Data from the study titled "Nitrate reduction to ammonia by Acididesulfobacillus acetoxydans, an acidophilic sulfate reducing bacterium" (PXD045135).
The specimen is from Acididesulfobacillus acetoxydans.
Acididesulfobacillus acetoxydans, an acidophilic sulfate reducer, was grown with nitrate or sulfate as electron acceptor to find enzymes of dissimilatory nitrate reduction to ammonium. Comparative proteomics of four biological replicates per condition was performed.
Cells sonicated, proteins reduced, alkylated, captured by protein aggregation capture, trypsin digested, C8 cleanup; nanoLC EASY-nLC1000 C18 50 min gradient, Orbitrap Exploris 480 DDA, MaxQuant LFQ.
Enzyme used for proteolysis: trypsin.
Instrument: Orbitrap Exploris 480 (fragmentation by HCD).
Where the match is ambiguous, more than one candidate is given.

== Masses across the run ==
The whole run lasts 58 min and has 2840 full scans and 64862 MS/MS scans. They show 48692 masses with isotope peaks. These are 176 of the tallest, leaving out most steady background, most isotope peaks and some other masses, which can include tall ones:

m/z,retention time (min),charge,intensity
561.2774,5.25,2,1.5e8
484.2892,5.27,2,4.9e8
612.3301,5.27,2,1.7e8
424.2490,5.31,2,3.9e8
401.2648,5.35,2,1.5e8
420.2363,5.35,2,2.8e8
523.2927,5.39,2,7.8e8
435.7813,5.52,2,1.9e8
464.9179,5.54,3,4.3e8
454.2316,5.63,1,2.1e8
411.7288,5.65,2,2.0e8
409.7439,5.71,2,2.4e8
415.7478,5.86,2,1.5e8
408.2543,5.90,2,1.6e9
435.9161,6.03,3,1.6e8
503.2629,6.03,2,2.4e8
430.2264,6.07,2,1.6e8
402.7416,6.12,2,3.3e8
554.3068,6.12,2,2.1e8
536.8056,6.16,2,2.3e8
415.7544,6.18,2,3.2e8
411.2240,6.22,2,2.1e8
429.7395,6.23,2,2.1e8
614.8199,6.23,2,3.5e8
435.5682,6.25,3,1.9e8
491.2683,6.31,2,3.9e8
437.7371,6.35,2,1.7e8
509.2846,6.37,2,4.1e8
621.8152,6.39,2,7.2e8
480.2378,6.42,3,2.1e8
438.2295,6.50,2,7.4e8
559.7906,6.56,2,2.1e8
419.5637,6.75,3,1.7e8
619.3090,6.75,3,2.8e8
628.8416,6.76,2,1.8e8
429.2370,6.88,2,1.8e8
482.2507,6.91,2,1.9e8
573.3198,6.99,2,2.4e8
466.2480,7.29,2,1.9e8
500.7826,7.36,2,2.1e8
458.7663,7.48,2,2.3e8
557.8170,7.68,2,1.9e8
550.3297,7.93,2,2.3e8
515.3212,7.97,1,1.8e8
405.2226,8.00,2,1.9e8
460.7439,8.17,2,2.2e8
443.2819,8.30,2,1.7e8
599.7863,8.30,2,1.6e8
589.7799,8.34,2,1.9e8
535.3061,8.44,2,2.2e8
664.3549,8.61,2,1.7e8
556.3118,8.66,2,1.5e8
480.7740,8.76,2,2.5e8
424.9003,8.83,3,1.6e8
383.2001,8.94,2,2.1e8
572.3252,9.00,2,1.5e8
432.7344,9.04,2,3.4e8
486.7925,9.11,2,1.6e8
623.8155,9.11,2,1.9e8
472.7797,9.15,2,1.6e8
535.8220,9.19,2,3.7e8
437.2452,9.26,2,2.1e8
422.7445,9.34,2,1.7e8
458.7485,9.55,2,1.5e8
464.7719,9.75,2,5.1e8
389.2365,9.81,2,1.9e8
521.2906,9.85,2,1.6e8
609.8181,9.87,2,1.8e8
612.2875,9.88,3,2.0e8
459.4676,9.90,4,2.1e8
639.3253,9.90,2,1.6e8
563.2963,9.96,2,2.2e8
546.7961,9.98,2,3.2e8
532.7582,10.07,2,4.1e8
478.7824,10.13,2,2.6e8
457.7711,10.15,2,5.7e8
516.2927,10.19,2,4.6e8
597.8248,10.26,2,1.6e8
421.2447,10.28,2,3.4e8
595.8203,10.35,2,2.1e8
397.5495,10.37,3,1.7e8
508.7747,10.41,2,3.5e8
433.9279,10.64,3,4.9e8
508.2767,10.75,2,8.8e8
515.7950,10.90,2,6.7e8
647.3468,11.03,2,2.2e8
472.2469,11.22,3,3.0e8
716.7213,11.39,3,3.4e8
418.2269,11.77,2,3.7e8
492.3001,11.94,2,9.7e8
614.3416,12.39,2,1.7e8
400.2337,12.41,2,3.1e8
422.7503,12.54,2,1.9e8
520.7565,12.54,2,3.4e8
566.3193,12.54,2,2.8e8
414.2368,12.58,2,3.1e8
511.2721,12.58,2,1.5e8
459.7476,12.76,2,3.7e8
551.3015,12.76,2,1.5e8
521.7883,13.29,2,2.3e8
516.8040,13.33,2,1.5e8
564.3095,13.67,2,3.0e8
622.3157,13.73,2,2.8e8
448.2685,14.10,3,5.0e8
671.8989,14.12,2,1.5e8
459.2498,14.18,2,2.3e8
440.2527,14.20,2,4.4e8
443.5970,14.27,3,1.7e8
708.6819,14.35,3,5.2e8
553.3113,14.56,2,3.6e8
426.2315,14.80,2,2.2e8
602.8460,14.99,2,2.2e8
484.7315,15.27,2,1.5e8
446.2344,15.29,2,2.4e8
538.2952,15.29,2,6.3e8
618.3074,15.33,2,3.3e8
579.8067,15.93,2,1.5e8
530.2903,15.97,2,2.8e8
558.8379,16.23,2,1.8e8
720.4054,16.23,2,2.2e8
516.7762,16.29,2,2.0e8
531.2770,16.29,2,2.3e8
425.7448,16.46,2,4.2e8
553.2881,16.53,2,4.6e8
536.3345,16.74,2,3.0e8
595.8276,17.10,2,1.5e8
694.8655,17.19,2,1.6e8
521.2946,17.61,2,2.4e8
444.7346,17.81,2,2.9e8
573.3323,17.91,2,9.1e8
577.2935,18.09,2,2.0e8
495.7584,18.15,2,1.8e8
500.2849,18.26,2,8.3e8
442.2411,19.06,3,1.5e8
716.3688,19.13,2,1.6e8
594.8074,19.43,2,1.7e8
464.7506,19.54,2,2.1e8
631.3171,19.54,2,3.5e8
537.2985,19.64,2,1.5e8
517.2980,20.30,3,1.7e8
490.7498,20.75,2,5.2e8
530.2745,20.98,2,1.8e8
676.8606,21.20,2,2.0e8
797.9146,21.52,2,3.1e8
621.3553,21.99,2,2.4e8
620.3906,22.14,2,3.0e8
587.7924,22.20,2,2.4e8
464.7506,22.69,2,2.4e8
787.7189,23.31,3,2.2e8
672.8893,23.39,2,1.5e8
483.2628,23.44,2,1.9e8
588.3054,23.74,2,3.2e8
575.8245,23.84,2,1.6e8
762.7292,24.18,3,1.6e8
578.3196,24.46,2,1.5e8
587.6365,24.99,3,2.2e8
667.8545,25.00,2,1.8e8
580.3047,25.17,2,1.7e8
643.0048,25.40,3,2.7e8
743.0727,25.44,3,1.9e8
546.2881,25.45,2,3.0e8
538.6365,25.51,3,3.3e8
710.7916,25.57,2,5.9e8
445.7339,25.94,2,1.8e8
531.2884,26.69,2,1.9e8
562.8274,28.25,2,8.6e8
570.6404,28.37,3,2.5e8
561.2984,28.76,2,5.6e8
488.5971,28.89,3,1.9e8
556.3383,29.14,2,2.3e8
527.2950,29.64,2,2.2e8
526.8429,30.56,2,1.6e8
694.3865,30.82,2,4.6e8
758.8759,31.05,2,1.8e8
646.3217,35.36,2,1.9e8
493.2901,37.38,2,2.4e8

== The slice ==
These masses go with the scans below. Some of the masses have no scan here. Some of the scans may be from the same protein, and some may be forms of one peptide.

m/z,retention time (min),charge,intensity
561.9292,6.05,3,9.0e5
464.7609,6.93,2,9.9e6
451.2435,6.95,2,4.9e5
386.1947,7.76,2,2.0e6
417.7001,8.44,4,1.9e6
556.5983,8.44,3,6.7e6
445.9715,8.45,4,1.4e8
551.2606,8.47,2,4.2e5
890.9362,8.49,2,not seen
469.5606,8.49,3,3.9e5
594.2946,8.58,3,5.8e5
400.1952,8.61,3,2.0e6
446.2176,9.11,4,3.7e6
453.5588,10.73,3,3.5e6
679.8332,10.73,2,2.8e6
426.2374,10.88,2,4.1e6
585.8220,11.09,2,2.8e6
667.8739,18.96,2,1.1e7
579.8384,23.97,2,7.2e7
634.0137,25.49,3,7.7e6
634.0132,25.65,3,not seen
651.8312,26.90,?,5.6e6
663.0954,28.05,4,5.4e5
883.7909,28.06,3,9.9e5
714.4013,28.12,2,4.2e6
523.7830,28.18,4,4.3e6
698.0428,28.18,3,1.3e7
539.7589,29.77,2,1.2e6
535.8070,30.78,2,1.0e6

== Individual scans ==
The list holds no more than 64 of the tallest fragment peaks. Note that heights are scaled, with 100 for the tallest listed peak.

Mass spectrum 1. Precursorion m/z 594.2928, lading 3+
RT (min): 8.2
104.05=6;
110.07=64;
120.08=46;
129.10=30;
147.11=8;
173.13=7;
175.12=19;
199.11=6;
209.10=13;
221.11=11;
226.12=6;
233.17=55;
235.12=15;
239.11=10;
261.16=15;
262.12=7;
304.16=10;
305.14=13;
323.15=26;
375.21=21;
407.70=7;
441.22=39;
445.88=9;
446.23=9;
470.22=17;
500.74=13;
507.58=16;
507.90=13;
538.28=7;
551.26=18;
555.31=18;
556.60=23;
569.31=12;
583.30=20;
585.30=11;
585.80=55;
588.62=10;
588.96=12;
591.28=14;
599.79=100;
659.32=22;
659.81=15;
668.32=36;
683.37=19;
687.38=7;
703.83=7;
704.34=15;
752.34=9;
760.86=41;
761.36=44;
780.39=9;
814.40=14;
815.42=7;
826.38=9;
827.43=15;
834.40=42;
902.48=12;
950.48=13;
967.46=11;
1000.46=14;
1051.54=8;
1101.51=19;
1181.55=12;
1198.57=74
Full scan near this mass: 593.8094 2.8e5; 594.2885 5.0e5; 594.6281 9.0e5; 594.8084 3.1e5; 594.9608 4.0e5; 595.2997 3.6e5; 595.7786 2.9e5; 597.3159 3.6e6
Explained peaks: 175.12 = y1; 304.16 = y2; 441.22 = y3; 221.11 = y3(2+); 569.31 = y4; 683.37 = y5; 814.40 = y6; 407.70 = y6(2+); 1000.46 = y8; 500.74 = y8(2+); 1101.51 = y9; 551.26 = y9(2+); 1198.57 = y10; 599.79 = y10(2+); 668.32 = y11(2+); 703.83 = y12(2+); 760.86 = y13(2+); 507.58 = y13(3+); 834.40 = y14(2+); 556.60 = y14(3+); 261.16 = b2; 375.21 = b3; 583.30 = b5; 967.46 = b9; 1181.55 = y10-NH3; 591.28 = y10-NH3(2+); 659.32 = y11-H2O(2+); 659.81 = y11-NH3(2+); 752.34 = y13-NH3(2+); 233.17 = a2; 588.62 = parent-NH3(3+); 199.11 = int(PT); 209.10 = int(AH); 235.12 = int(HP); 262.12 = int(FN); 323.15 = int(NAH); 104.05 = immonium M; 110.07 = immonium H; 120.08 = immonium F; 761.36 = y13(2+) iso1
Best hit: LFNAHPTGEMNKHER (prob. 99%)
Protein: succinate dehydrogenase (DEACI_2531, A0A8S0WZ93)

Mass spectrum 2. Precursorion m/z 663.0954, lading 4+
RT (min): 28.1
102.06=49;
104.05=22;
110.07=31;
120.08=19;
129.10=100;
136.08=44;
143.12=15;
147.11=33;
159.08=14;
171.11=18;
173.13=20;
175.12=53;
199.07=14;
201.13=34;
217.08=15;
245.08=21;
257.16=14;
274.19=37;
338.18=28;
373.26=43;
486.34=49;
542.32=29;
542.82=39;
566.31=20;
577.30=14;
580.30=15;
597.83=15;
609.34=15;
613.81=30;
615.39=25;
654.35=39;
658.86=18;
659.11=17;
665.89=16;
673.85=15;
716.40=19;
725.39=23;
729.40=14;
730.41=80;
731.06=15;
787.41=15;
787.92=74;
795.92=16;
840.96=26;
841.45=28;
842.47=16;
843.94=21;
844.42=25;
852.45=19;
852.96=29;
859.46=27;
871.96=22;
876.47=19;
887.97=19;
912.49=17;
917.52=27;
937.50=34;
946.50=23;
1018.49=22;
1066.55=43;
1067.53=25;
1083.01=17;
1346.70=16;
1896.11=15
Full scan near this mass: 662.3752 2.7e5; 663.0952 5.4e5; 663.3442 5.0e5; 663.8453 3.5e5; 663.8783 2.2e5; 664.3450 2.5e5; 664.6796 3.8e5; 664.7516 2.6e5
Explained peaks: 175.12 = y1; 274.19 = y2; 373.26 = y3; 486.34 = y4; 615.39 = y5; 730.41 = y6; 859.46 = y7; 946.50 = y8; 566.31 = b4; 609.34 = b10(2+); 665.89 = b11(2+); 787.92 = b13(2+); 852.45 = b14(2+); 257.16 = y2-NH3; 841.45 = y7-H2O; 843.94 = b14-NH3(2+); 102.06 = immonium E; 120.08 = immonium F; 136.08 = immonium Y; 852.96 = b14(2+) iso1
Best hit: YFVRPKPESLLEDESEDELVVR (prob. 99%)
Protein: Glutamate synthase large subunit domain 1 stand-alone protein (DEACI_1340, A0A8S0XVY5)

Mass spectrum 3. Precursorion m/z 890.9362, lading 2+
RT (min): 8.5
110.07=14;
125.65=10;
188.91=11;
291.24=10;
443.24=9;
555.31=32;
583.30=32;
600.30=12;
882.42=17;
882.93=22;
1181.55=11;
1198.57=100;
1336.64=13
Explained peaks: 1198.57 = y10; 583.30 = b5; 1181.55 = y10-NH3; 555.31 = a5; 882.42 = parent-NH3(2+); 110.07 = immonium H
Best hit: LFNAHPTGEMNKHER (prob. 60%)
Protein: succinate dehydrogenase (DEACI_2531, A0A8S0WZ93), if the peptide is right

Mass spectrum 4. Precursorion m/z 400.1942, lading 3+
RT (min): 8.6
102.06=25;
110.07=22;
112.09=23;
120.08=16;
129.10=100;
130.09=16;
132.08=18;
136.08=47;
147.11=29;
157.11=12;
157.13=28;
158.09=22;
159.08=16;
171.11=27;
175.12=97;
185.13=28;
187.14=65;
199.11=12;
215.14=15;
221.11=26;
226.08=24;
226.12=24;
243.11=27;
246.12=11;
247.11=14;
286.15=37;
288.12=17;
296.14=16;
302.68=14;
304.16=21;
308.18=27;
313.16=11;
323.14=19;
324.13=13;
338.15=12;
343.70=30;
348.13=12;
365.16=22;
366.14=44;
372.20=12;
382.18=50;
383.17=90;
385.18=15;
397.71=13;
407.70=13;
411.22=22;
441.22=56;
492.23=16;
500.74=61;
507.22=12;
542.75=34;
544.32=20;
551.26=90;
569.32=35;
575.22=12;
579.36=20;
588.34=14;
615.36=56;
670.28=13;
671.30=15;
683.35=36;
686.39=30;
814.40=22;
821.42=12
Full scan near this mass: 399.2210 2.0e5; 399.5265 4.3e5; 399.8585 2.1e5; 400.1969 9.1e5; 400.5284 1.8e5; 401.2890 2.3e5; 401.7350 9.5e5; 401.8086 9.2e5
Against scan 1, the neutral mass is about 582.30 Da lighter. Recurring here: that scan's y3, y3(2+), y4, y5, y6, y6(2+), y8(2+) and y9(2+).
Explained peaks: 175.12 = y1; 304.16 = y2; 441.22 = y3; 221.11 = y3(2+); 569.32 = y4; 683.35 = y5; 814.40 = y6; 407.70 = y6(2+); 500.74 = y8(2+); 551.26 = y9(2+); 199.11 = b2; 385.18 = b4; 157.11 = y1-H2O; 158.09 = y1-NH3; 286.15 = y2-H2O; 492.23 = y8-NH3(2+); 542.75 = y9-NH3(2+); 171.11 = a2; 288.12 = int(TGE); 102.06 = immonium E; 110.07 = immonium H; 112.09 = immonium R-NH3
Best hit: PTGEMNKHER (prob. 99%)
Protein: succinate dehydrogenase (DEACI_2531, A0A8S0WZ93)

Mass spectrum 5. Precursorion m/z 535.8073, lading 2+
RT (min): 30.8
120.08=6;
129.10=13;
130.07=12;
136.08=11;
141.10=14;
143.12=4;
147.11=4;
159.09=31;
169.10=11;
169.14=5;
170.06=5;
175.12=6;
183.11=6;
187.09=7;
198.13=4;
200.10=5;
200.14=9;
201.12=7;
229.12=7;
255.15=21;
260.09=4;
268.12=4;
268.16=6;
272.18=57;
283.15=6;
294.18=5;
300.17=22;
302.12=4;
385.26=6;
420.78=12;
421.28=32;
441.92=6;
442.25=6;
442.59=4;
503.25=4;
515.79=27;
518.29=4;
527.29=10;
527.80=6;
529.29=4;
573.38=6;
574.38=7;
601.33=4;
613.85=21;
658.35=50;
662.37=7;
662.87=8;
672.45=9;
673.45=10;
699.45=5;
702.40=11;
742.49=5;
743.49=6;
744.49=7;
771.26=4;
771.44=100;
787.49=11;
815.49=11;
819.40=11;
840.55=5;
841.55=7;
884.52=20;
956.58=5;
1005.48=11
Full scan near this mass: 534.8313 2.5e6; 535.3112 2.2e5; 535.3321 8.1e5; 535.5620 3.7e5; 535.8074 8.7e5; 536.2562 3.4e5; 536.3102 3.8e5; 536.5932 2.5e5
Explained peaks: 175.12 = y1; 385.26 = y3; 601.33 = y5; 658.35 = y6; 771.44 = y7; 884.52 = y8; 300.17 = b2; 255.15 = y2-NH3; 272.18 = a2; 527.29 = parent-NH3(2+); 159.09 = immonium W
Best hit: WLLGSELPR (prob. 99%)
Protein: Cobyrinate a,c-diamide synthase (cbiA, A0A8S0WZD9)

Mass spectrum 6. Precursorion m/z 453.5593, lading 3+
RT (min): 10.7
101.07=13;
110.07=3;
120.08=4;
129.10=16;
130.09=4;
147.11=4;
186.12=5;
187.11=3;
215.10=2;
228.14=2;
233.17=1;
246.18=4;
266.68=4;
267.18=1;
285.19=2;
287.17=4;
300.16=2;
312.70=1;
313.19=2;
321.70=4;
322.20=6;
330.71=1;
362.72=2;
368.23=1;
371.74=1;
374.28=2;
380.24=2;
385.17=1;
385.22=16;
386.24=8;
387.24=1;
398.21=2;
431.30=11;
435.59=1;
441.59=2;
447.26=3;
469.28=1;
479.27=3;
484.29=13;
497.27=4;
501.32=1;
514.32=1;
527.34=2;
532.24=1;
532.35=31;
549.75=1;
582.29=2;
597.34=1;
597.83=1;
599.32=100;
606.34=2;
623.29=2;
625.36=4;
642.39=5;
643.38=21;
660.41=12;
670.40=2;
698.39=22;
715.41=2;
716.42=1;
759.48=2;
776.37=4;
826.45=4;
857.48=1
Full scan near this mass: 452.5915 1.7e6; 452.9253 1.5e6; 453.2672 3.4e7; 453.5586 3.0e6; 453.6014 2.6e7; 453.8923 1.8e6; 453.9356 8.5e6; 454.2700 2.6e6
Compared with scan 1, this peptide measures about 422.20 Da lighter. Moved by the same mass, divided by the ion's charge: that scan's y4 to 147.11 (y1 here), y10 to 776.37 (y7 here), y14(2+) to 623.29 (y11(2+) here).
Explained peaks: 147.11 = y1; 776.37 = y7; 623.29 = y11(2+); 549.75 = b10(2+); 129.10 = y1-H2O; 130.09 = y1-NH3; 233.17 = a2; 110.07 = immonium H; 120.08 = immonium F
Best hit: LFNAHPTGEMNK (prob. 90%)
Protein: succinate dehydrogenase (DEACI_2531, A0A8S0WZ93)
Looks chimeric with: RIDVDVQTGKVK (3+, m/z 453.27): 246.18 = y2; 374.28 = y3; 385.22 = b3; 431.30 = y4; 484.29 = b4; 532.35 = y5; 599.32 = b5; 660.41 = y6; 698.39 = b6; 759.48 = y7

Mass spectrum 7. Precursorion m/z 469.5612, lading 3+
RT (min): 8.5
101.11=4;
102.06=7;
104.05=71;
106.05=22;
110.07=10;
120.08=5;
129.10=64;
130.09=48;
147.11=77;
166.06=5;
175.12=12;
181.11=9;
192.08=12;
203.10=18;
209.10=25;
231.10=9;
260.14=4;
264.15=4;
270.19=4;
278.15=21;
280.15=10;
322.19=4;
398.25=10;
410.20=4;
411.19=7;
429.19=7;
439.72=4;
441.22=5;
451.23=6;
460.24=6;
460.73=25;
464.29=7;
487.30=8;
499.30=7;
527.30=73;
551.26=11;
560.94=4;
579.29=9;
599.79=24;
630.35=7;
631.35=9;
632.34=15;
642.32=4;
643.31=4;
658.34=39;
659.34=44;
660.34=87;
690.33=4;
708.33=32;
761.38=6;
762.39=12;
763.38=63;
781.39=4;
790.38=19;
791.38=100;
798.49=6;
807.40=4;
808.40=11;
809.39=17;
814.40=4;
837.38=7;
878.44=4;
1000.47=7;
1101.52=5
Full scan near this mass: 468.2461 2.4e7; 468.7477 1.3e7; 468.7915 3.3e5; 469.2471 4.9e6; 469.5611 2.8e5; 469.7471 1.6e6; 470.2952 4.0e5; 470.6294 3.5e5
Against scan 4, the neutral mass is about 208.10 Da heavier. The peaks in common include scan 4's y1, y3, y6 and y9(2+).
Explained peaks: 175.12 = y1; 441.22 = y3; 814.40 = y6; 1000.47 = y8; 1101.52 = y9; 551.26 = y9(2+); 599.79 = y10(2+); 209.10 = b2; 181.11 = a2; 101.11 = immonium K; 102.06 = immonium E; 104.05 = immonium M; 110.07 = immonium H
Best hit: AHPTGEMNKHER (prob. 85%)
Protein: succinate dehydrogenase (DEACI_2531, A0A8S0WZ93)

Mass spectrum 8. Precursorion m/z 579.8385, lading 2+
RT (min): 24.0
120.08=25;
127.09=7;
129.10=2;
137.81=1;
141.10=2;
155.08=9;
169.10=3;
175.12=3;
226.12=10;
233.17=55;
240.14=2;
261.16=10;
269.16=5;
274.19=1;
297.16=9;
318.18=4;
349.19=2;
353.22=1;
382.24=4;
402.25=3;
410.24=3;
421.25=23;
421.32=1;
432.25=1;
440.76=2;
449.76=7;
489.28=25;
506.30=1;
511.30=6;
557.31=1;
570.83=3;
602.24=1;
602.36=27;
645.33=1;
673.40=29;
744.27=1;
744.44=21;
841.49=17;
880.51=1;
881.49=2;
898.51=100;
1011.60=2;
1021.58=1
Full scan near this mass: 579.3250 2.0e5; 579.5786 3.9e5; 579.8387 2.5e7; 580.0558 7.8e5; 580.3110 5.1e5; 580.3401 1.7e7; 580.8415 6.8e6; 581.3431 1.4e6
Explained peaks: 175.12 = y1; 274.19 = y2; 402.25 = y3; 489.28 = y4; 602.36 = y5; 673.40 = y6; 744.44 = y7; 841.49 = y8; 421.25 = y8(2+); 898.51 = y9; 449.76 = y9(2+); 1011.60 = y10; 506.30 = y10(2+); 261.16 = b2; 318.18 = b3; 557.31 = b6; 880.51 = y9-H2O; 881.49 = y9-NH3; 440.76 = y9-H2O(2+); 233.17 = a2; 570.83 = parent-H2O(2+); 127.09 = int(GP-CO); 141.10 = int(PA-CO); 155.08 = int(GP); 169.10 = int(PA); 226.12 = int(GPA); 240.14 = int(PAA); 297.16 = int(GPAA); 120.08 = immonium F
Best hit: FIGPAAISQVR (prob. 99%)
Protein: succinate dehydrogenase (DEACI_2531, A0A8S0WZ93)

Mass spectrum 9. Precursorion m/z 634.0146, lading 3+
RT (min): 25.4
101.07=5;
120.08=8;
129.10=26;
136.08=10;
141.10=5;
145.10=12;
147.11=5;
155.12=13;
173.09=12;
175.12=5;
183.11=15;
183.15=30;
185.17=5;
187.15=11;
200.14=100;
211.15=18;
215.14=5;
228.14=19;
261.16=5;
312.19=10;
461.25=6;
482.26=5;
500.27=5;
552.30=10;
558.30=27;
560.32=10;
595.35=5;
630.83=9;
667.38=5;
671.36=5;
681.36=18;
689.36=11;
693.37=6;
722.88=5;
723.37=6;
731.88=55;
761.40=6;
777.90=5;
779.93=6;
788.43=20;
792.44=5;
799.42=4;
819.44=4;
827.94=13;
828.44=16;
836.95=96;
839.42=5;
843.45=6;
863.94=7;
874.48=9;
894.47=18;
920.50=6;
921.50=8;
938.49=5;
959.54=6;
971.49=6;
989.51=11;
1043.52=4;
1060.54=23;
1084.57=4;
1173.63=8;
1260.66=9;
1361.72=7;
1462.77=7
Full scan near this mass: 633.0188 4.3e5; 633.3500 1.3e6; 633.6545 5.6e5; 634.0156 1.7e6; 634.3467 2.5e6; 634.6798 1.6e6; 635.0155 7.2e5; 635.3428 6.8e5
Explained peaks: 147.11 = y1; 261.16 = y2; 761.40 = y6; 874.48 = y7; 989.51 = y8; 1060.54 = y9; 1173.63 = y10; 1260.66 = y11; 630.83 = y11(2+); 1361.72 = y12; 681.36 = y12(2+); 1462.77 = y13; 731.88 = y13(2+); 788.43 = y14(2+); 836.95 = y15(2+); 558.30 = y15(3+); 228.14 = b2; 129.10 = y1-H2O; 173.09 = y3-NH3(2+); 971.49 = y8-H2O; 1043.52 = y9-NH3; 722.88 = y13-H2O(2+); 723.37 = y13-NH3(2+); 827.94 = y15-H2O(2+); 828.44 = y15-NH3(2+); 200.14 = a2; 183.15 = int(IP-CO); 187.15 = int(LT-CO); 211.15 = int(IP); 215.14 = int(LT); 312.19 = int(PLT); 500.27 = int(PLTTS)
Best hit: NIPLTTSIADLNRETNK (prob. 99%)
Protein: succinate dehydrogenase (DEACI_2531, A0A8S0WZ93)

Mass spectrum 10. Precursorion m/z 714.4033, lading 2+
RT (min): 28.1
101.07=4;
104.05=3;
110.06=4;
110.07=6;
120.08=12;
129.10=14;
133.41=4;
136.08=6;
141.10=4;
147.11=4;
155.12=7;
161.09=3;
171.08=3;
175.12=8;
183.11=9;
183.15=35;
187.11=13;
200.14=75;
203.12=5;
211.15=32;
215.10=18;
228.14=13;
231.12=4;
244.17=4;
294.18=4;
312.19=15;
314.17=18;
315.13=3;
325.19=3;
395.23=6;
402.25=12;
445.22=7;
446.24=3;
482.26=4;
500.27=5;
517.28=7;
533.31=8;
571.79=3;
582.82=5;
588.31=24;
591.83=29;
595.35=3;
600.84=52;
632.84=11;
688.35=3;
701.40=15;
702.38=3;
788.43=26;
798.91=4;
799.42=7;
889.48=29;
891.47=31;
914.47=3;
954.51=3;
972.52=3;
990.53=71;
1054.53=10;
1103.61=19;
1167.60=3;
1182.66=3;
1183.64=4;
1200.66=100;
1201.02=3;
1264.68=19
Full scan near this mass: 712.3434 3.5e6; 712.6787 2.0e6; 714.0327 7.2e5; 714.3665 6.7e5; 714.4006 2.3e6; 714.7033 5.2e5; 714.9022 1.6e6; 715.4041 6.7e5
Against scan 9, this peptide measures about 472.23 Da lighter. Shared peaks include that scan's b2. Shifted by that mass: scan 9's y7 to 402.25 (y3 here), y8 to 517.28 (y4 here), y9 to 588.31 (y5 here), y10 to 701.40 (y6 here), y11 to 788.43 (y7 here).
Explained peaks: 175.12 = y1; 402.25 = y3; 517.28 = y4; 588.31 = y5; 701.40 = y6; 788.43 = y7; 889.48 = y8; 990.53 = y9; 1103.61 = y10; 1200.66 = y11; 600.84 = y11(2+); 228.14 = b2; 325.19 = b3; 972.52 = y9-H2O; 1182.66 = y11-H2O; 1183.64 = y11-NH3; 591.83 = y11-H2O(2+); 200.14 = a2; 183.15 = int(IP-CO); 211.15 = int(IP); 294.18 = int(PLT-H2O); 312.19 = int(PLT)
Best hit: NIPLTTSIADLNR (prob. 99%)
Protein: succinate dehydrogenase (DEACI_2531, A0A8S0WZ93)
Looks chimeric with: DVVMVGSSTPLYPEAFKGSR (3+, m/z 714.04): 215.10 = b2; 314.17 = b3; 445.22 = b4; 891.47 = y8; 1054.53 = y9; 1264.68 = y11

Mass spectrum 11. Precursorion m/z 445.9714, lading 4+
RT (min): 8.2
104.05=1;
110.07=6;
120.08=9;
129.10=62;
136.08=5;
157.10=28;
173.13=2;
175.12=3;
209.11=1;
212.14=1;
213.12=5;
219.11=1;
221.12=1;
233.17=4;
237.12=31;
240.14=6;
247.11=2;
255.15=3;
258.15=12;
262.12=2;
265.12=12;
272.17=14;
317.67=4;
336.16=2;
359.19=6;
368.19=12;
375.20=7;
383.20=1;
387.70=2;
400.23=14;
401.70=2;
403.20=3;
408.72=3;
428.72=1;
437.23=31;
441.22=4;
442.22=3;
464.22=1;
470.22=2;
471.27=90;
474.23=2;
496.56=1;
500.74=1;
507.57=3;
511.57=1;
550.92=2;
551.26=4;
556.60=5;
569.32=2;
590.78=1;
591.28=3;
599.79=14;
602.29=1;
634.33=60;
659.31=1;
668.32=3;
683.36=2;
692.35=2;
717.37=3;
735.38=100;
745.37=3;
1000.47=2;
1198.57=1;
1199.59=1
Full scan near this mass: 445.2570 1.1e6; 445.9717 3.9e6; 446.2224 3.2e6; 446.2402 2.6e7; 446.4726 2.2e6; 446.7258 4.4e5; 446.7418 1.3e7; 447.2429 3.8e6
Same neutral mass as scan 1, at another charge and at about the same time. Recurring here: scan 1's y8, y8(2+), y9(2+), y10, y10(2+), y11(2+), y13(3+) and y14(3+).
Explained peaks: 175.12 = y1; 441.22 = y3; 221.12 = y3(2+); 569.32 = y4; 683.36 = y5; 1000.47 = y8; 500.74 = y8(2+); 551.26 = y9(2+); 1198.57 = y10; 599.79 = y10(2+); 668.32 = y11(2+); 507.57 = y13(3+); 556.60 = y14(3+); 375.20 = b3; 590.78 = y10-H2O(2+); 591.28 = y10-NH3(2+); 659.31 = y11-H2O(2+); 233.17 = a2; 104.05 = immonium M; 110.07 = immonium H; 120.08 = immonium F
Best hit: LFNAHPTGEMNKHER (prob. 90%)
Protein: succinate dehydrogenase (DEACI_2531, A0A8S0WZ93)
Looks chimeric with: GVTYAQPR (2+, m/z 446.24): 157.10 = b2; 258.15 = b3; 272.17 = y2; 400.23 = y3; 471.27 = y4; 634.33 = y5; 735.38 = y6

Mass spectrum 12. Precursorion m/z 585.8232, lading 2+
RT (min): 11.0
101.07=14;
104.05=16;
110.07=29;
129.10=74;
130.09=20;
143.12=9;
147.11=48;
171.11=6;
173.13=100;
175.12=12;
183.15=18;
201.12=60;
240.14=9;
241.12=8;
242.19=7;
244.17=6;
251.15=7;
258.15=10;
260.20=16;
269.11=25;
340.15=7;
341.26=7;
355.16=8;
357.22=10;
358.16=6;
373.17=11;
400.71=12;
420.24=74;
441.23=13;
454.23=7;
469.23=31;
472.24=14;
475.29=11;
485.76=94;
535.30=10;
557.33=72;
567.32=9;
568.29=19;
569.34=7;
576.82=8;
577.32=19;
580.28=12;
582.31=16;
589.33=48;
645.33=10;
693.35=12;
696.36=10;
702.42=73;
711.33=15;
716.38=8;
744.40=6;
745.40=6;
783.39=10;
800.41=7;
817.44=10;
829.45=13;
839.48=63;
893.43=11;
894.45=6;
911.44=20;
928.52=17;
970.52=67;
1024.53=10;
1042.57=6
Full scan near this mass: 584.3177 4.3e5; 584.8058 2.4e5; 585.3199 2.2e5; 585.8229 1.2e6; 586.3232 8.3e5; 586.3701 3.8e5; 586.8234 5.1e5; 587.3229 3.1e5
Explained peaks: 147.11 = y1; 260.20 = y2; 475.29 = y4; 589.33 = y5; 702.42 = y6; 839.48 = y7; 420.24 = y7(2+); 970.52 = y8; 485.76 = y8(2+); 535.30 = y9(2+); 201.12 = b2; 469.23 = b4; 582.31 = b5; 696.36 = b6; 783.39 = b7; 911.44 = b8; 1024.53 = b9; 129.10 = y1-H2O; 130.09 = y1-NH3; 893.43 = b8-H2O; 173.13 = a2; 441.23 = a4; 576.82 = parent-H2O(2+); 241.12 = int(MH-CO); 251.15 = int(HI); 269.11 = int(MH); 101.07 = immonium Q; 104.05 = immonium M; 110.07 = immonium H
Best hit: TVMHINSQIK (prob. 99%)
Protein: Glutamate synthase large subunit domain 1 stand-alone protein (DEACI_1340, A0A8S0XVY5)
Looks chimeric with: LKVLANADTPK (2+, m/z 585.35): 242.19 = b2; 244.17 = y2; 341.26 = b3; 645.33 = y6; 829.45 = y8; 928.52 = y9

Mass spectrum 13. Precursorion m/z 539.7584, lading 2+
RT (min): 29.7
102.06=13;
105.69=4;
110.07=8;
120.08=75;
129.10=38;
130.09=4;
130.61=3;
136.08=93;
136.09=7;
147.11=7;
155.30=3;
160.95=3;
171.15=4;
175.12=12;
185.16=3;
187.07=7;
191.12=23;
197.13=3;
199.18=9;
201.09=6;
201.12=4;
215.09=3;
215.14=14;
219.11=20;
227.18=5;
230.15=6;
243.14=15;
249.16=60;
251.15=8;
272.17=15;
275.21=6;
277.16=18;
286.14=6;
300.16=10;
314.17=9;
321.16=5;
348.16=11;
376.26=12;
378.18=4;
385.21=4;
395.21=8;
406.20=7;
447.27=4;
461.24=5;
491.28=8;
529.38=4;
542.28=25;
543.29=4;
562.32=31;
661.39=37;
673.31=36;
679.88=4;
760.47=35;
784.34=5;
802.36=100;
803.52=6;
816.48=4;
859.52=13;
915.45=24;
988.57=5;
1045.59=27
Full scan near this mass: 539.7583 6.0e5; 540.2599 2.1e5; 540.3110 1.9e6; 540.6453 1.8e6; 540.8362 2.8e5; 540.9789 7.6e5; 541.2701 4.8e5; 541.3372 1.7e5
Explained peaks: 175.12 = y1; 395.21 = y3; 542.28 = y4; 673.31 = y5; 802.36 = y6; 915.45 = y7; 277.16 = b2; 406.20 = b3; 321.16 = y2-NH3; 378.18 = y3-NH3; 784.34 = y6-H2O; 249.16 = a2; 215.14 = int(LE-CO); 243.14 = int(LE); 102.06 = immonium E; 120.08 = immonium F; 136.08 = immonium Y
Best hit: YLEMFGYR (prob. 99%)
Protein: Glutamate synthase large subunit domain 1 stand-alone protein (DEACI_1340, A0A8S0XVY5)
Looks chimeric with: FAELLGEVVVADTKK (3+, m/z 540.31): 147.11 = y1; 219.11 = b2; 275.21 = y2; 348.16 = b3; 376.26 = y3; 461.24 = b4; 562.32 = y5; 661.39 = y6; 988.57 = y9; 1045.59 = y10

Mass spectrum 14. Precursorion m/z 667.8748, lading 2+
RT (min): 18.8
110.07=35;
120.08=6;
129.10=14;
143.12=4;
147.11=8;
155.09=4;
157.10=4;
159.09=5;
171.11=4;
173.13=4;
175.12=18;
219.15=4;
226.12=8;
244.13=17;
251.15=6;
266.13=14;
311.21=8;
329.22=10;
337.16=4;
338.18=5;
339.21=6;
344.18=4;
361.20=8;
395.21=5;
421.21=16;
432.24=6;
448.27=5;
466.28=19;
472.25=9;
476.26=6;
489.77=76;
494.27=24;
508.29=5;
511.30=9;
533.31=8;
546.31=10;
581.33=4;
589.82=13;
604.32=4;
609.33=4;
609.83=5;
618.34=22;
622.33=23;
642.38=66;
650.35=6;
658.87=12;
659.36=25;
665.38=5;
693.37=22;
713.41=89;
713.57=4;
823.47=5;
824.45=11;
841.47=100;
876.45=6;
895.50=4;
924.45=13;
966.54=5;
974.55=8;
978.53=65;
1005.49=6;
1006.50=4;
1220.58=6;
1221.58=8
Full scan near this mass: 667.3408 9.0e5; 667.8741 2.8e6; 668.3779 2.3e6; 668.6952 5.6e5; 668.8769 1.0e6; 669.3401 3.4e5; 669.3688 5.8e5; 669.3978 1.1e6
Explained peaks: 175.12 = y1; 361.20 = y2; 432.24 = y3; 642.38 = y5; 713.41 = y6; 841.47 = y7; 978.53 = y8; 489.77 = y8(2+); 546.31 = y9(2+); 589.82 = y10(2+); 618.34 = y11(2+); 157.10 = b2; 244.13 = b3; 494.27 = b5; 622.33 = b6; 693.37 = b7; 974.55 = b10; 344.18 = y2-NH3; 824.45 = y7-NH3; 609.33 = y11-H2O(2+); 609.83 = y11-NH3(2+); 226.12 = b3-H2O; 339.21 = b4-H2O; 476.26 = b5-H2O; 604.32 = b6-H2O; 338.18 = b7-H2O(2+); 129.10 = a2; 466.28 = a5; 665.38 = a7; 658.87 = parent-H2O(2+); 659.36 = parent-NH3(2+); 251.15 = int(IH); 266.13 = int(HQ); 337.16 = int(HQA); 395.21 = int(GSIH); 110.07 = immonium H; 159.09 = immonium W
Best hit: VGSIHQAPLAWR (prob. 99%)
Protein: Glutamate synthase large subunit domain 1 stand-alone protein (DEACI_1340, A0A8S0XVY5)
Looks chimeric with: VATHVTEADIAEQHIGIAK (3+, m/z 668.36): 147.11 = y1; 171.11 = b2; 508.29 = b5; 895.50 = y8; 924.45 = b9; 966.54 = y9

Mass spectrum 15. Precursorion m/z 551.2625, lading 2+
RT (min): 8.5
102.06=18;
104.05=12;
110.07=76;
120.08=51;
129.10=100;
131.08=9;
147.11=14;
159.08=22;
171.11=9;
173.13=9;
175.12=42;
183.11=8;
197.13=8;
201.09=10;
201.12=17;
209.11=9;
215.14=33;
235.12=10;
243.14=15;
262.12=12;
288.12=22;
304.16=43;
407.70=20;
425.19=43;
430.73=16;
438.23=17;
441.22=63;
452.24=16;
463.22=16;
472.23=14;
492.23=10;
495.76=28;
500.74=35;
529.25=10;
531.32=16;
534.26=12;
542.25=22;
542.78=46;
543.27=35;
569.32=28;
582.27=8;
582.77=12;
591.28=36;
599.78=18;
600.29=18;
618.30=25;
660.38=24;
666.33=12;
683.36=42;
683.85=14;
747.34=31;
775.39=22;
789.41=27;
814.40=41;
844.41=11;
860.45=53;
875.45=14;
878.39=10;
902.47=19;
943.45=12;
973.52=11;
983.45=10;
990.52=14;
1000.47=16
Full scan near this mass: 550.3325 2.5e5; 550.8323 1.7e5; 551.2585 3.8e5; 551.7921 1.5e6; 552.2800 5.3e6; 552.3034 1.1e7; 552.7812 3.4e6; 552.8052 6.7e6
Relative to scan 4, the neutral mass is about 97.05 Da lighter. Recurring here: that scan's y1, y2, y3, y4, y5, y6, y6(2+) and y8(2+). Moved by the same mass: that scan's b4 to 288.12 (b3 here).
Explained peaks: 175.12 = y1; 304.16 = y2; 441.22 = y3; 569.32 = y4; 683.36 = y5; 814.40 = y6; 407.70 = y6(2+); 943.45 = y7; 472.23 = y7(2+); 1000.47 = y8; 500.74 = y8(2+); 159.08 = b2; 288.12 = b3; 666.33 = y5-NH3; 463.22 = y7-H2O(2+); 492.23 = y8-NH3(2+); 131.08 = a2; 102.06 = immonium E; 104.05 = immonium M; 110.07 = immonium H
Best hit: TGEMNKHER (prob. 99%)
Protein: succinate dehydrogenase (DEACI_2531, A0A8S0WZ93)

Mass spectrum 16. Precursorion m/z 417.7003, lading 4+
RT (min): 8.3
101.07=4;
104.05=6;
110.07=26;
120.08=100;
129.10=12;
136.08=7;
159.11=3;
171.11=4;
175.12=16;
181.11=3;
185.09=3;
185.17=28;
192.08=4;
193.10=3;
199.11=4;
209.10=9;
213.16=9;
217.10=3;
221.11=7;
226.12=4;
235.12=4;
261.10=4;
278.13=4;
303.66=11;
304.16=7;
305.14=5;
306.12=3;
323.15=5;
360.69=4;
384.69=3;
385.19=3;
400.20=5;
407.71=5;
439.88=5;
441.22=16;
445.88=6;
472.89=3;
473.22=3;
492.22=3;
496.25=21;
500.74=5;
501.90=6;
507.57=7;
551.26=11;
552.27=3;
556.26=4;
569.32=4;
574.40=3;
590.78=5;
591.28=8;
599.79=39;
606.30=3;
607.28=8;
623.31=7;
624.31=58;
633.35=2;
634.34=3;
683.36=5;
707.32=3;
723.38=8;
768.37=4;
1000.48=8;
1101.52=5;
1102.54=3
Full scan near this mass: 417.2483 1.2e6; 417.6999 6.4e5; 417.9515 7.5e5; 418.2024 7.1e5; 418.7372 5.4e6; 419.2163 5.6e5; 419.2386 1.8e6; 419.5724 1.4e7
Against scan 11, this peptide measures about 113.08 Da lighter. The two peak together, so the shorter may have broken off the longer in the ion source. The peaks in common include scan 11's y3(2+), y4, y5, y8, y8(2+), y9(2+), y10(2+) and y13(3+).
Explained peaks: 175.12 = y1; 304.16 = y2; 441.22 = y3; 221.11 = y3(2+); 569.32 = y4; 683.36 = y5; 407.71 = y6(2+); 1000.48 = y8; 500.74 = y8(2+); 1101.52 = y9; 551.26 = y9(2+); 599.79 = y10(2+); 400.20 = y10(3+); 445.88 = y11(3+); 507.57 = y13(3+); 492.22 = y8-NH3(2+); 590.78 = y10-H2O(2+); 591.28 = y10-NH3(2+); 171.11 = int(PT-CO); 181.11 = int(AH-CO); 199.11 = int(PT); 209.10 = int(AH); 235.12 = int(HP); 323.15 = int(NAH); 104.05 = immonium M; 110.07 = immonium H; 120.08 = immonium F
Best hit: FNAHPTGEMNKHER (prob. 99%)
Protein: succinate dehydrogenase (DEACI_2531, A0A8S0WZ93)

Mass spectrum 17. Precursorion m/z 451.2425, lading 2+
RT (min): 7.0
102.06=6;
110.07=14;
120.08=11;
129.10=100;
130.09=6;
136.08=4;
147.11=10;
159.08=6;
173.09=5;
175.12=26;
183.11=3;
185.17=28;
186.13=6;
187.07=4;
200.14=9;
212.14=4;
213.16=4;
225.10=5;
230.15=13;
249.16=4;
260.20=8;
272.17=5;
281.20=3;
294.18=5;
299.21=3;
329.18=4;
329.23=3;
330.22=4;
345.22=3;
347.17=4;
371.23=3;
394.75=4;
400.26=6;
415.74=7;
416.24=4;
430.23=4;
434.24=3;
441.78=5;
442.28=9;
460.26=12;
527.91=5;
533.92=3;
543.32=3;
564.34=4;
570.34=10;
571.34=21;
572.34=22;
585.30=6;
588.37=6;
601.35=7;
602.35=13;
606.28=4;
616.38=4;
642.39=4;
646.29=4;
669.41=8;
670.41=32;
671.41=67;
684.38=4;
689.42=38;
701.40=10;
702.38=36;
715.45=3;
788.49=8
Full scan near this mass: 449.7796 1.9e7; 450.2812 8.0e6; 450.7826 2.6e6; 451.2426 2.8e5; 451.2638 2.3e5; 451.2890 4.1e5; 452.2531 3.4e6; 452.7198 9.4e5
Explained peaks: 175.12 = y1; 294.18 = y4(2+); 701.40 = y5; 684.38 = y5-NH3; 173.09 = a2; 102.06 = immonium E
Best hit: AENK(+42.01)EIR (prob. 30%)
Protein: succinate dehydrogenase (DEACI_2531, A0A8S0WZ93), if the peptide is right

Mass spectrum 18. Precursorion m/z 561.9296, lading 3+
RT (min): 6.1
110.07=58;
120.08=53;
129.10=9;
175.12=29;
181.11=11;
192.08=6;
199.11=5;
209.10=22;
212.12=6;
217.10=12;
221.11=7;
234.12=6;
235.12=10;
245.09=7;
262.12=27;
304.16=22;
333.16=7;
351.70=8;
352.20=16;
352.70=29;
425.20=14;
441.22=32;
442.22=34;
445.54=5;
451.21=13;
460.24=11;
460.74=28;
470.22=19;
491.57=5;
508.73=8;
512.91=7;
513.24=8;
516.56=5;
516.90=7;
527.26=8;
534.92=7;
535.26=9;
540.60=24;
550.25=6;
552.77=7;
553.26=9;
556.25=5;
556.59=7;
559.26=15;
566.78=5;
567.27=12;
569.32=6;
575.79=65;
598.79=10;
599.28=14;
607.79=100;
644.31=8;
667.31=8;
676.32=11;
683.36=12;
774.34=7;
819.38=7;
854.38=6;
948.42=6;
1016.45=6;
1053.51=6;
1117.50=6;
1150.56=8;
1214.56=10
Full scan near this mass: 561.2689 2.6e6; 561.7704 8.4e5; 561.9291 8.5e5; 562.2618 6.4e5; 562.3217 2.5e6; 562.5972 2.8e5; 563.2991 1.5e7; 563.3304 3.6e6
Against scan 16, this peptide measures about 15.99 Da heavier. The peaks in common include that scan's y1, y2, y3, y3(2+), y4 and y5. Shifted by that mass, divided by the ion's charge: scan 16's y8 to 1016.45, y8(2+) to 508.73, y9 to 1117.50, y9(2+) to 559.26, y10(2+) to 607.79.
Explained peaks: 175.12 = y1; 304.16 = y2; 441.22 = y3; 221.11 = y3(2+); 569.32 = y4; 683.36 = y5; 1016.45 = y8; 508.73 = y8(2+); 1117.50 = y9; 559.26 = y9(2+); 1214.56 = y10; 607.79 = y10(2+); 676.32 = y11(2+); 451.21 = y11(3+); 512.91 = y13(3+); 262.12 = b2; 333.16 = b3; 470.22 = b4; 567.27 = b5; 854.38 = b8; 1053.51 = y9-CH4SO; 527.26 = y9-CH4SO(2+); 550.25 = y9-H2O(2+); 1150.56 = y10-CH4SO; 575.79 = y10-CH4SO(2+); 598.79 = y10-H2O(2+); 599.28 = y10-NH3(2+); 644.31 = y11-CH4SO(2+); 667.31 = y11-H2O(2+); 245.09 = b2-NH3; 234.12 = a2; 442.22 = a4; 540.60 = parent-CH4SO(3+); 556.25 = parent-NH3(3+); 181.11 = int(AH-CO); 199.11 = int(PT); 209.10 = int(AH); 235.12 = int(HP); 110.07 = immonium H; 120.08 = immonium F; 513.24 = y13(3+) iso1; 556.59 = parent-NH3(3+) iso1
Best hit: FNAHPTGEM(+15.99)NKHER (prob. 99%)
Protein: succinate dehydrogenase (DEACI_2531, A0A8S0WZ93)

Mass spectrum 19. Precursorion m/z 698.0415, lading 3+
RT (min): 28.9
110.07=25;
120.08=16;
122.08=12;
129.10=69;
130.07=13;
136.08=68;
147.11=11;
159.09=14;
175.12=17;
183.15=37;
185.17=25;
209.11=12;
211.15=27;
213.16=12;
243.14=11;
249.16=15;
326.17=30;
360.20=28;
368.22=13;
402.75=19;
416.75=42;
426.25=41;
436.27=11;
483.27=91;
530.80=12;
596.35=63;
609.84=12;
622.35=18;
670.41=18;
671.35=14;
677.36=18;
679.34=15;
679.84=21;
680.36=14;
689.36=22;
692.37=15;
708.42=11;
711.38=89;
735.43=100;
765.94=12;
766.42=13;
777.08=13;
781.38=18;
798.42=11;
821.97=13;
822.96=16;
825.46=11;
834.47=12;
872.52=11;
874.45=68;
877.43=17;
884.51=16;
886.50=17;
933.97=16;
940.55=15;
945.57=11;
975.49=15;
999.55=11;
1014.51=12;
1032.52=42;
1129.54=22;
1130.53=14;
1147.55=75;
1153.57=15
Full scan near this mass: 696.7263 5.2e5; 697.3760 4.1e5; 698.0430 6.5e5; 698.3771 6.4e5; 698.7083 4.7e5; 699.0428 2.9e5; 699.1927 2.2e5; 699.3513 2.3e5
Explained peaks: 175.12 = y1; 426.25 = y4; 483.27 = y5; 596.35 = y6; 711.38 = y7; 874.45 = y8; 975.49 = y9; 1032.52 = y10; 1147.55 = y11; 679.34 = y13(2+); 436.27 = b4; 622.35 = b5; 735.43 = b6; 368.22 = b6(2+); 416.75 = b7(2+); 945.57 = b8; 530.80 = b9(2+); 609.84 = b11(2+); 1014.51 = y10-H2O; 1129.54 = y11-H2O; 1130.53 = y11-NH3; 211.15 = b2-NH3; 692.37 = parent-NH3(3+); 209.11 = int(HA); 326.17 = int(PID); 110.07 = immonium H; 136.08 = immonium Y; 159.09 = immonium W; 679.84 = y13(2+) iso1
Best hit: KVHAWIPIDGTYDLGPGPR (prob. 99%)
Protein: succinate dehydrogenase (DEACI_2531, A0A8S0WZ93)

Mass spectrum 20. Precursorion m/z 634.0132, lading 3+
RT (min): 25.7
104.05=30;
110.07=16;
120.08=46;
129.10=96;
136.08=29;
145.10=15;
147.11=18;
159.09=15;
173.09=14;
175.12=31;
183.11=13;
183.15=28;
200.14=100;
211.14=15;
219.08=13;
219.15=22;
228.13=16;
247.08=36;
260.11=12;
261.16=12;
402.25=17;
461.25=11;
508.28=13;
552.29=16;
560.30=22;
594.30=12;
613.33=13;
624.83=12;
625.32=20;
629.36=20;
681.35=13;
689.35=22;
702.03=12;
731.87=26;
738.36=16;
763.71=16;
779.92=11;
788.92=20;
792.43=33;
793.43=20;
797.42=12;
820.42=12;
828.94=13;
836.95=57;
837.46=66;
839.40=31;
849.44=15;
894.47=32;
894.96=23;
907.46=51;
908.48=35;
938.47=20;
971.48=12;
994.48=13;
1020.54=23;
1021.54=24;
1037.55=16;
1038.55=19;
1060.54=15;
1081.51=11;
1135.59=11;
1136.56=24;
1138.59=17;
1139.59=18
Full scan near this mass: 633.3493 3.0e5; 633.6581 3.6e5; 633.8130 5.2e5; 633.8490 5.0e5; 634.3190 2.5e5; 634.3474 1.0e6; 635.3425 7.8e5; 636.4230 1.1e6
Same precursor as scan 9 and at about the same time. Recurring here: scan 9's b2, y1, y2, y9, y12(2+), y13(2+) and y15(2+).
Explained peaks: 147.11 = y1; 261.16 = y2; 1060.54 = y9; 681.35 = y12(2+); 731.87 = y13(2+); 836.95 = y15(2+); 228.13 = b2; 820.42 = b15(2+); 129.10 = y1-H2O; 173.09 = y3-NH3(2+); 971.48 = y8-H2O; 779.92 = y14-NH3(2+); 200.14 = a2; 837.46 = y15(2+) iso1
Best hit: NIPLTTSIADLNRETNK (prob. 90%)
Protein: succinate dehydrogenase (DEACI_2531, A0A8S0WZ93)

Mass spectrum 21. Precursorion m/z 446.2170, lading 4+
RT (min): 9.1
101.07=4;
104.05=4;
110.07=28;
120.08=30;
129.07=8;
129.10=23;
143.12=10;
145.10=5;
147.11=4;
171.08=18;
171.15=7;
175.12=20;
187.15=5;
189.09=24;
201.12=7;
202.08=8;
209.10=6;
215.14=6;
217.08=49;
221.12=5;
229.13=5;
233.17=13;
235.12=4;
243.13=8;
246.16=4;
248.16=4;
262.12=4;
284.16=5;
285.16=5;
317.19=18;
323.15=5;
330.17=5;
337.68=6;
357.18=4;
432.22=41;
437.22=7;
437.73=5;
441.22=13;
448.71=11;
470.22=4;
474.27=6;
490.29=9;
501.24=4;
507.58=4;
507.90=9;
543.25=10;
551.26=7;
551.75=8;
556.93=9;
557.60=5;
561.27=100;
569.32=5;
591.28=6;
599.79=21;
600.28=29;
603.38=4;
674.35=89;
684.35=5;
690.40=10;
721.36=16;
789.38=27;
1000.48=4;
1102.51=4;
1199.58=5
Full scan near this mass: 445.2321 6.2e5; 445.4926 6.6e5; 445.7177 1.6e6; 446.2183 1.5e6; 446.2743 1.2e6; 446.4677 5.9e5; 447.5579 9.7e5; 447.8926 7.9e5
Relative to scan 1, this peptide measures about 0.98 Da heavier. Recurring here: that scan's y1, y3, y3(2+) and y4. Shifted by that mass, divided by the ion's charge: that scan's y5 to 684.35, y8(2+) to 501.24, y9 to 1102.51, y9(2+) to 551.75, y10 to 1199.58.
Explained peaks: 175.12 = y1; 441.22 = y3; 221.12 = y3(2+); 569.32 = y4; 285.16 = y4(2+); 684.35 = y5; 501.24 = y8(2+); 1102.51 = y9; 551.75 = y9(2+); 1199.58 = y10; 600.28 = y10(2+); 507.90 = y13(3+); 556.93 = y14(3+); 543.25 = y9-NH3(2+); 591.28 = y10-H2O(2+); 233.17 = a2; 323.15 = int(NAH); 104.05 = immonium M; 110.07 = immonium H; 120.08 = immonium F
Best hit: LFNAHPTGEMN(+0.98)KHER (prob. 90%); or LFN(+0.98)AHPTGEMNKHER (prob. 5%)
The site of the modification is ambiguous.
Protein: succinate dehydrogenase (DEACI_2531, A0A8S0WZ93)

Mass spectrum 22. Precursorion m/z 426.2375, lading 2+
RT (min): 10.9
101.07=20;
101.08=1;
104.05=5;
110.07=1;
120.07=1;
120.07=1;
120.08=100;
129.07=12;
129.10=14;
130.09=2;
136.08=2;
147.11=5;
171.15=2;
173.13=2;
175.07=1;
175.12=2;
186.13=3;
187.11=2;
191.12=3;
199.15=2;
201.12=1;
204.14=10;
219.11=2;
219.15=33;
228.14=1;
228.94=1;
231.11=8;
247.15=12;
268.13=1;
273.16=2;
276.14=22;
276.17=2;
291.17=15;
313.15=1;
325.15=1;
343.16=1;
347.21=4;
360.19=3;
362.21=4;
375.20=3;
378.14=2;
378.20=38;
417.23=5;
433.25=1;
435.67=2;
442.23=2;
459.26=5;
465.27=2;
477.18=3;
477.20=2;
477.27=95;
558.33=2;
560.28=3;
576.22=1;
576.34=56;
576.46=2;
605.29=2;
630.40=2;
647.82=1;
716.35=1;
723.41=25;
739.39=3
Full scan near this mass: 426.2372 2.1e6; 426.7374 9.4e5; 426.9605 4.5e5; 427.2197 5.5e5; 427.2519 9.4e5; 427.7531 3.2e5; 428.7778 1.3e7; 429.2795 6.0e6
Explained peaks: 147.11 = y1; 204.14 = y2; 291.17 = y3; 378.20 = y4; 477.27 = y5; 576.34 = y6; 723.41 = y7; 362.21 = y7(2+); 129.07 = b2; 276.14 = b3; 375.20 = b4; 129.10 = y1-H2O; 130.09 = y1-NH3; 186.13 = y2-H2O; 187.11 = y2-NH3; 273.16 = y3-H2O; 360.19 = y4-H2O; 459.26 = y5-H2O; 558.33 = y6-H2O; 101.07 = a2; 347.21 = a4; 417.23 = parent-H2O(2+); 171.15 = int(VV-CO); 175.07 = int(SS); 191.12 = int(AF-CO); 199.15 = int(VV); 219.11 = int(AF); 219.15 = int(FV-CO); 247.15 = int(FV); 433.25 = int(FVVS); 120.08 = immonium F
Best hit: GAFVVSSGK (prob. 99%)
Protein: Glutamate synthase large subunit domain 1 stand-alone protein (DEACI_1340, A0A8S0XVY5)

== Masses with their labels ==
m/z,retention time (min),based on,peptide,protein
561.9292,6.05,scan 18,FNAHPTGEM(+15.99)NKHER,succinate dehydrogenase (A0A8S0WZ93)
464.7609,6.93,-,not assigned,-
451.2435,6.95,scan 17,AENK(+42.01)EIR (only a guess),"succinate dehydrogenase (A0A8S0WZ93), if the peptide is right"
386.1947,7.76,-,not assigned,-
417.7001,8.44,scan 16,FNAHPTGEMNKHER,succinate dehydrogenase (A0A8S0WZ93)
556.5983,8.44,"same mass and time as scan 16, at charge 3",FNAHPTGEMNKHER,succinate dehydrogenase (A0A8S0WZ93)
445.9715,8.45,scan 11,LFNAHPTGEMNKHER,succinate dehydrogenase (A0A8S0WZ93)
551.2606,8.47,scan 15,TGEMNKHER,succinate dehydrogenase (A0A8S0WZ93)
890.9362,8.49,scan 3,LFNAHPTGEMNKHER (uncertain),"succinate dehydrogenase (A0A8S0WZ93), if the peptide is right"
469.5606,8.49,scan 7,AHPTGEMNKHER,succinate dehydrogenase (A0A8S0WZ93)
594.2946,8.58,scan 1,LFNAHPTGEMNKHER,succinate dehydrogenase (A0A8S0WZ93)
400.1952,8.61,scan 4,PTGEMNKHER,succinate dehydrogenase (A0A8S0WZ93)
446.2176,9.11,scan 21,LFNAHPTGEMN(+0.98)KHER (site uncertain),succinate dehydrogenase (A0A8S0WZ93)
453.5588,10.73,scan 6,LFNAHPTGEMNK,succinate dehydrogenase (A0A8S0WZ93)
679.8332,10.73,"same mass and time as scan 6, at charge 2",LFNAHPTGEMNK,succinate dehydrogenase (A0A8S0WZ93)
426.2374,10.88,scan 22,GAFVVSSGK,Glutamate synthase large subunit domain 1 stand-alone protein (A0A8S0XVY5)
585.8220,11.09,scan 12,TVMHINSQIK,Glutamate synthase large subunit domain 1 stand-alone protein (A0A8S0XVY5)
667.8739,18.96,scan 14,VGSIHQAPLAWR,Glutamate synthase large subunit domain 1 stand-alone protein (A0A8S0XVY5)
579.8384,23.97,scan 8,FIGPAAISQVR,succinate dehydrogenase (A0A8S0WZ93)
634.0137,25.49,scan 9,NIPLTTSIADLNRETNK,succinate dehydrogenase (A0A8S0WZ93)
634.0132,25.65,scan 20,NIPLTTSIADLNRETNK,succinate dehydrogenase (A0A8S0WZ93)
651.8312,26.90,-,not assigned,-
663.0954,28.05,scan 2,YFVRPKPESLLEDESEDELVVR,Glutamate synthase large subunit domain 1 stand-alone protein (A0A8S0XVY5)
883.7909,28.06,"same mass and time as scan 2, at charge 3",YFVRPKPESLLEDESEDELVVR,Glutamate synthase large subunit domain 1 stand-alone protein (A0A8S0XVY5)
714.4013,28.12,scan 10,NIPLTTSIADLNR,succinate dehydrogenase (A0A8S0WZ93)
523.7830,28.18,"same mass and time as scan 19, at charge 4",KVHAWIPIDGTYDLGPGPR,succinate dehydrogenase (A0A8S0WZ93)
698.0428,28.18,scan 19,KVHAWIPIDGTYDLGPGPR,succinate dehydrogenase (A0A8S0WZ93)
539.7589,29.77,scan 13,YLEMFGYR,Glutamate synthase large subunit domain 1 stand-alone protein (A0A8S0XVY5)
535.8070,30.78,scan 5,WLLGSELPR,cbiA

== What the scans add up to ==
- Scans 1, 4, 6, 7, 8, 9, 10, 11, 15, 16, 18, 19, 20 and 21: 10 peptides of succinate dehydrogenase (DEACI_2531, A0A8S0WZ93). These scans cover residues 122-140, 174-199 and 225-241 of its 250 residues. Scans 3 and 17 may belong here too.
- Scans 2, 12, 13, 14 and 22: 5 peptides of Glutamate synthase large subunit domain 1 stand-alone protein (DEACI_1340, A0A8S0XVY5). These scans cover residues 98-150 and 220-227 of its 364 residues.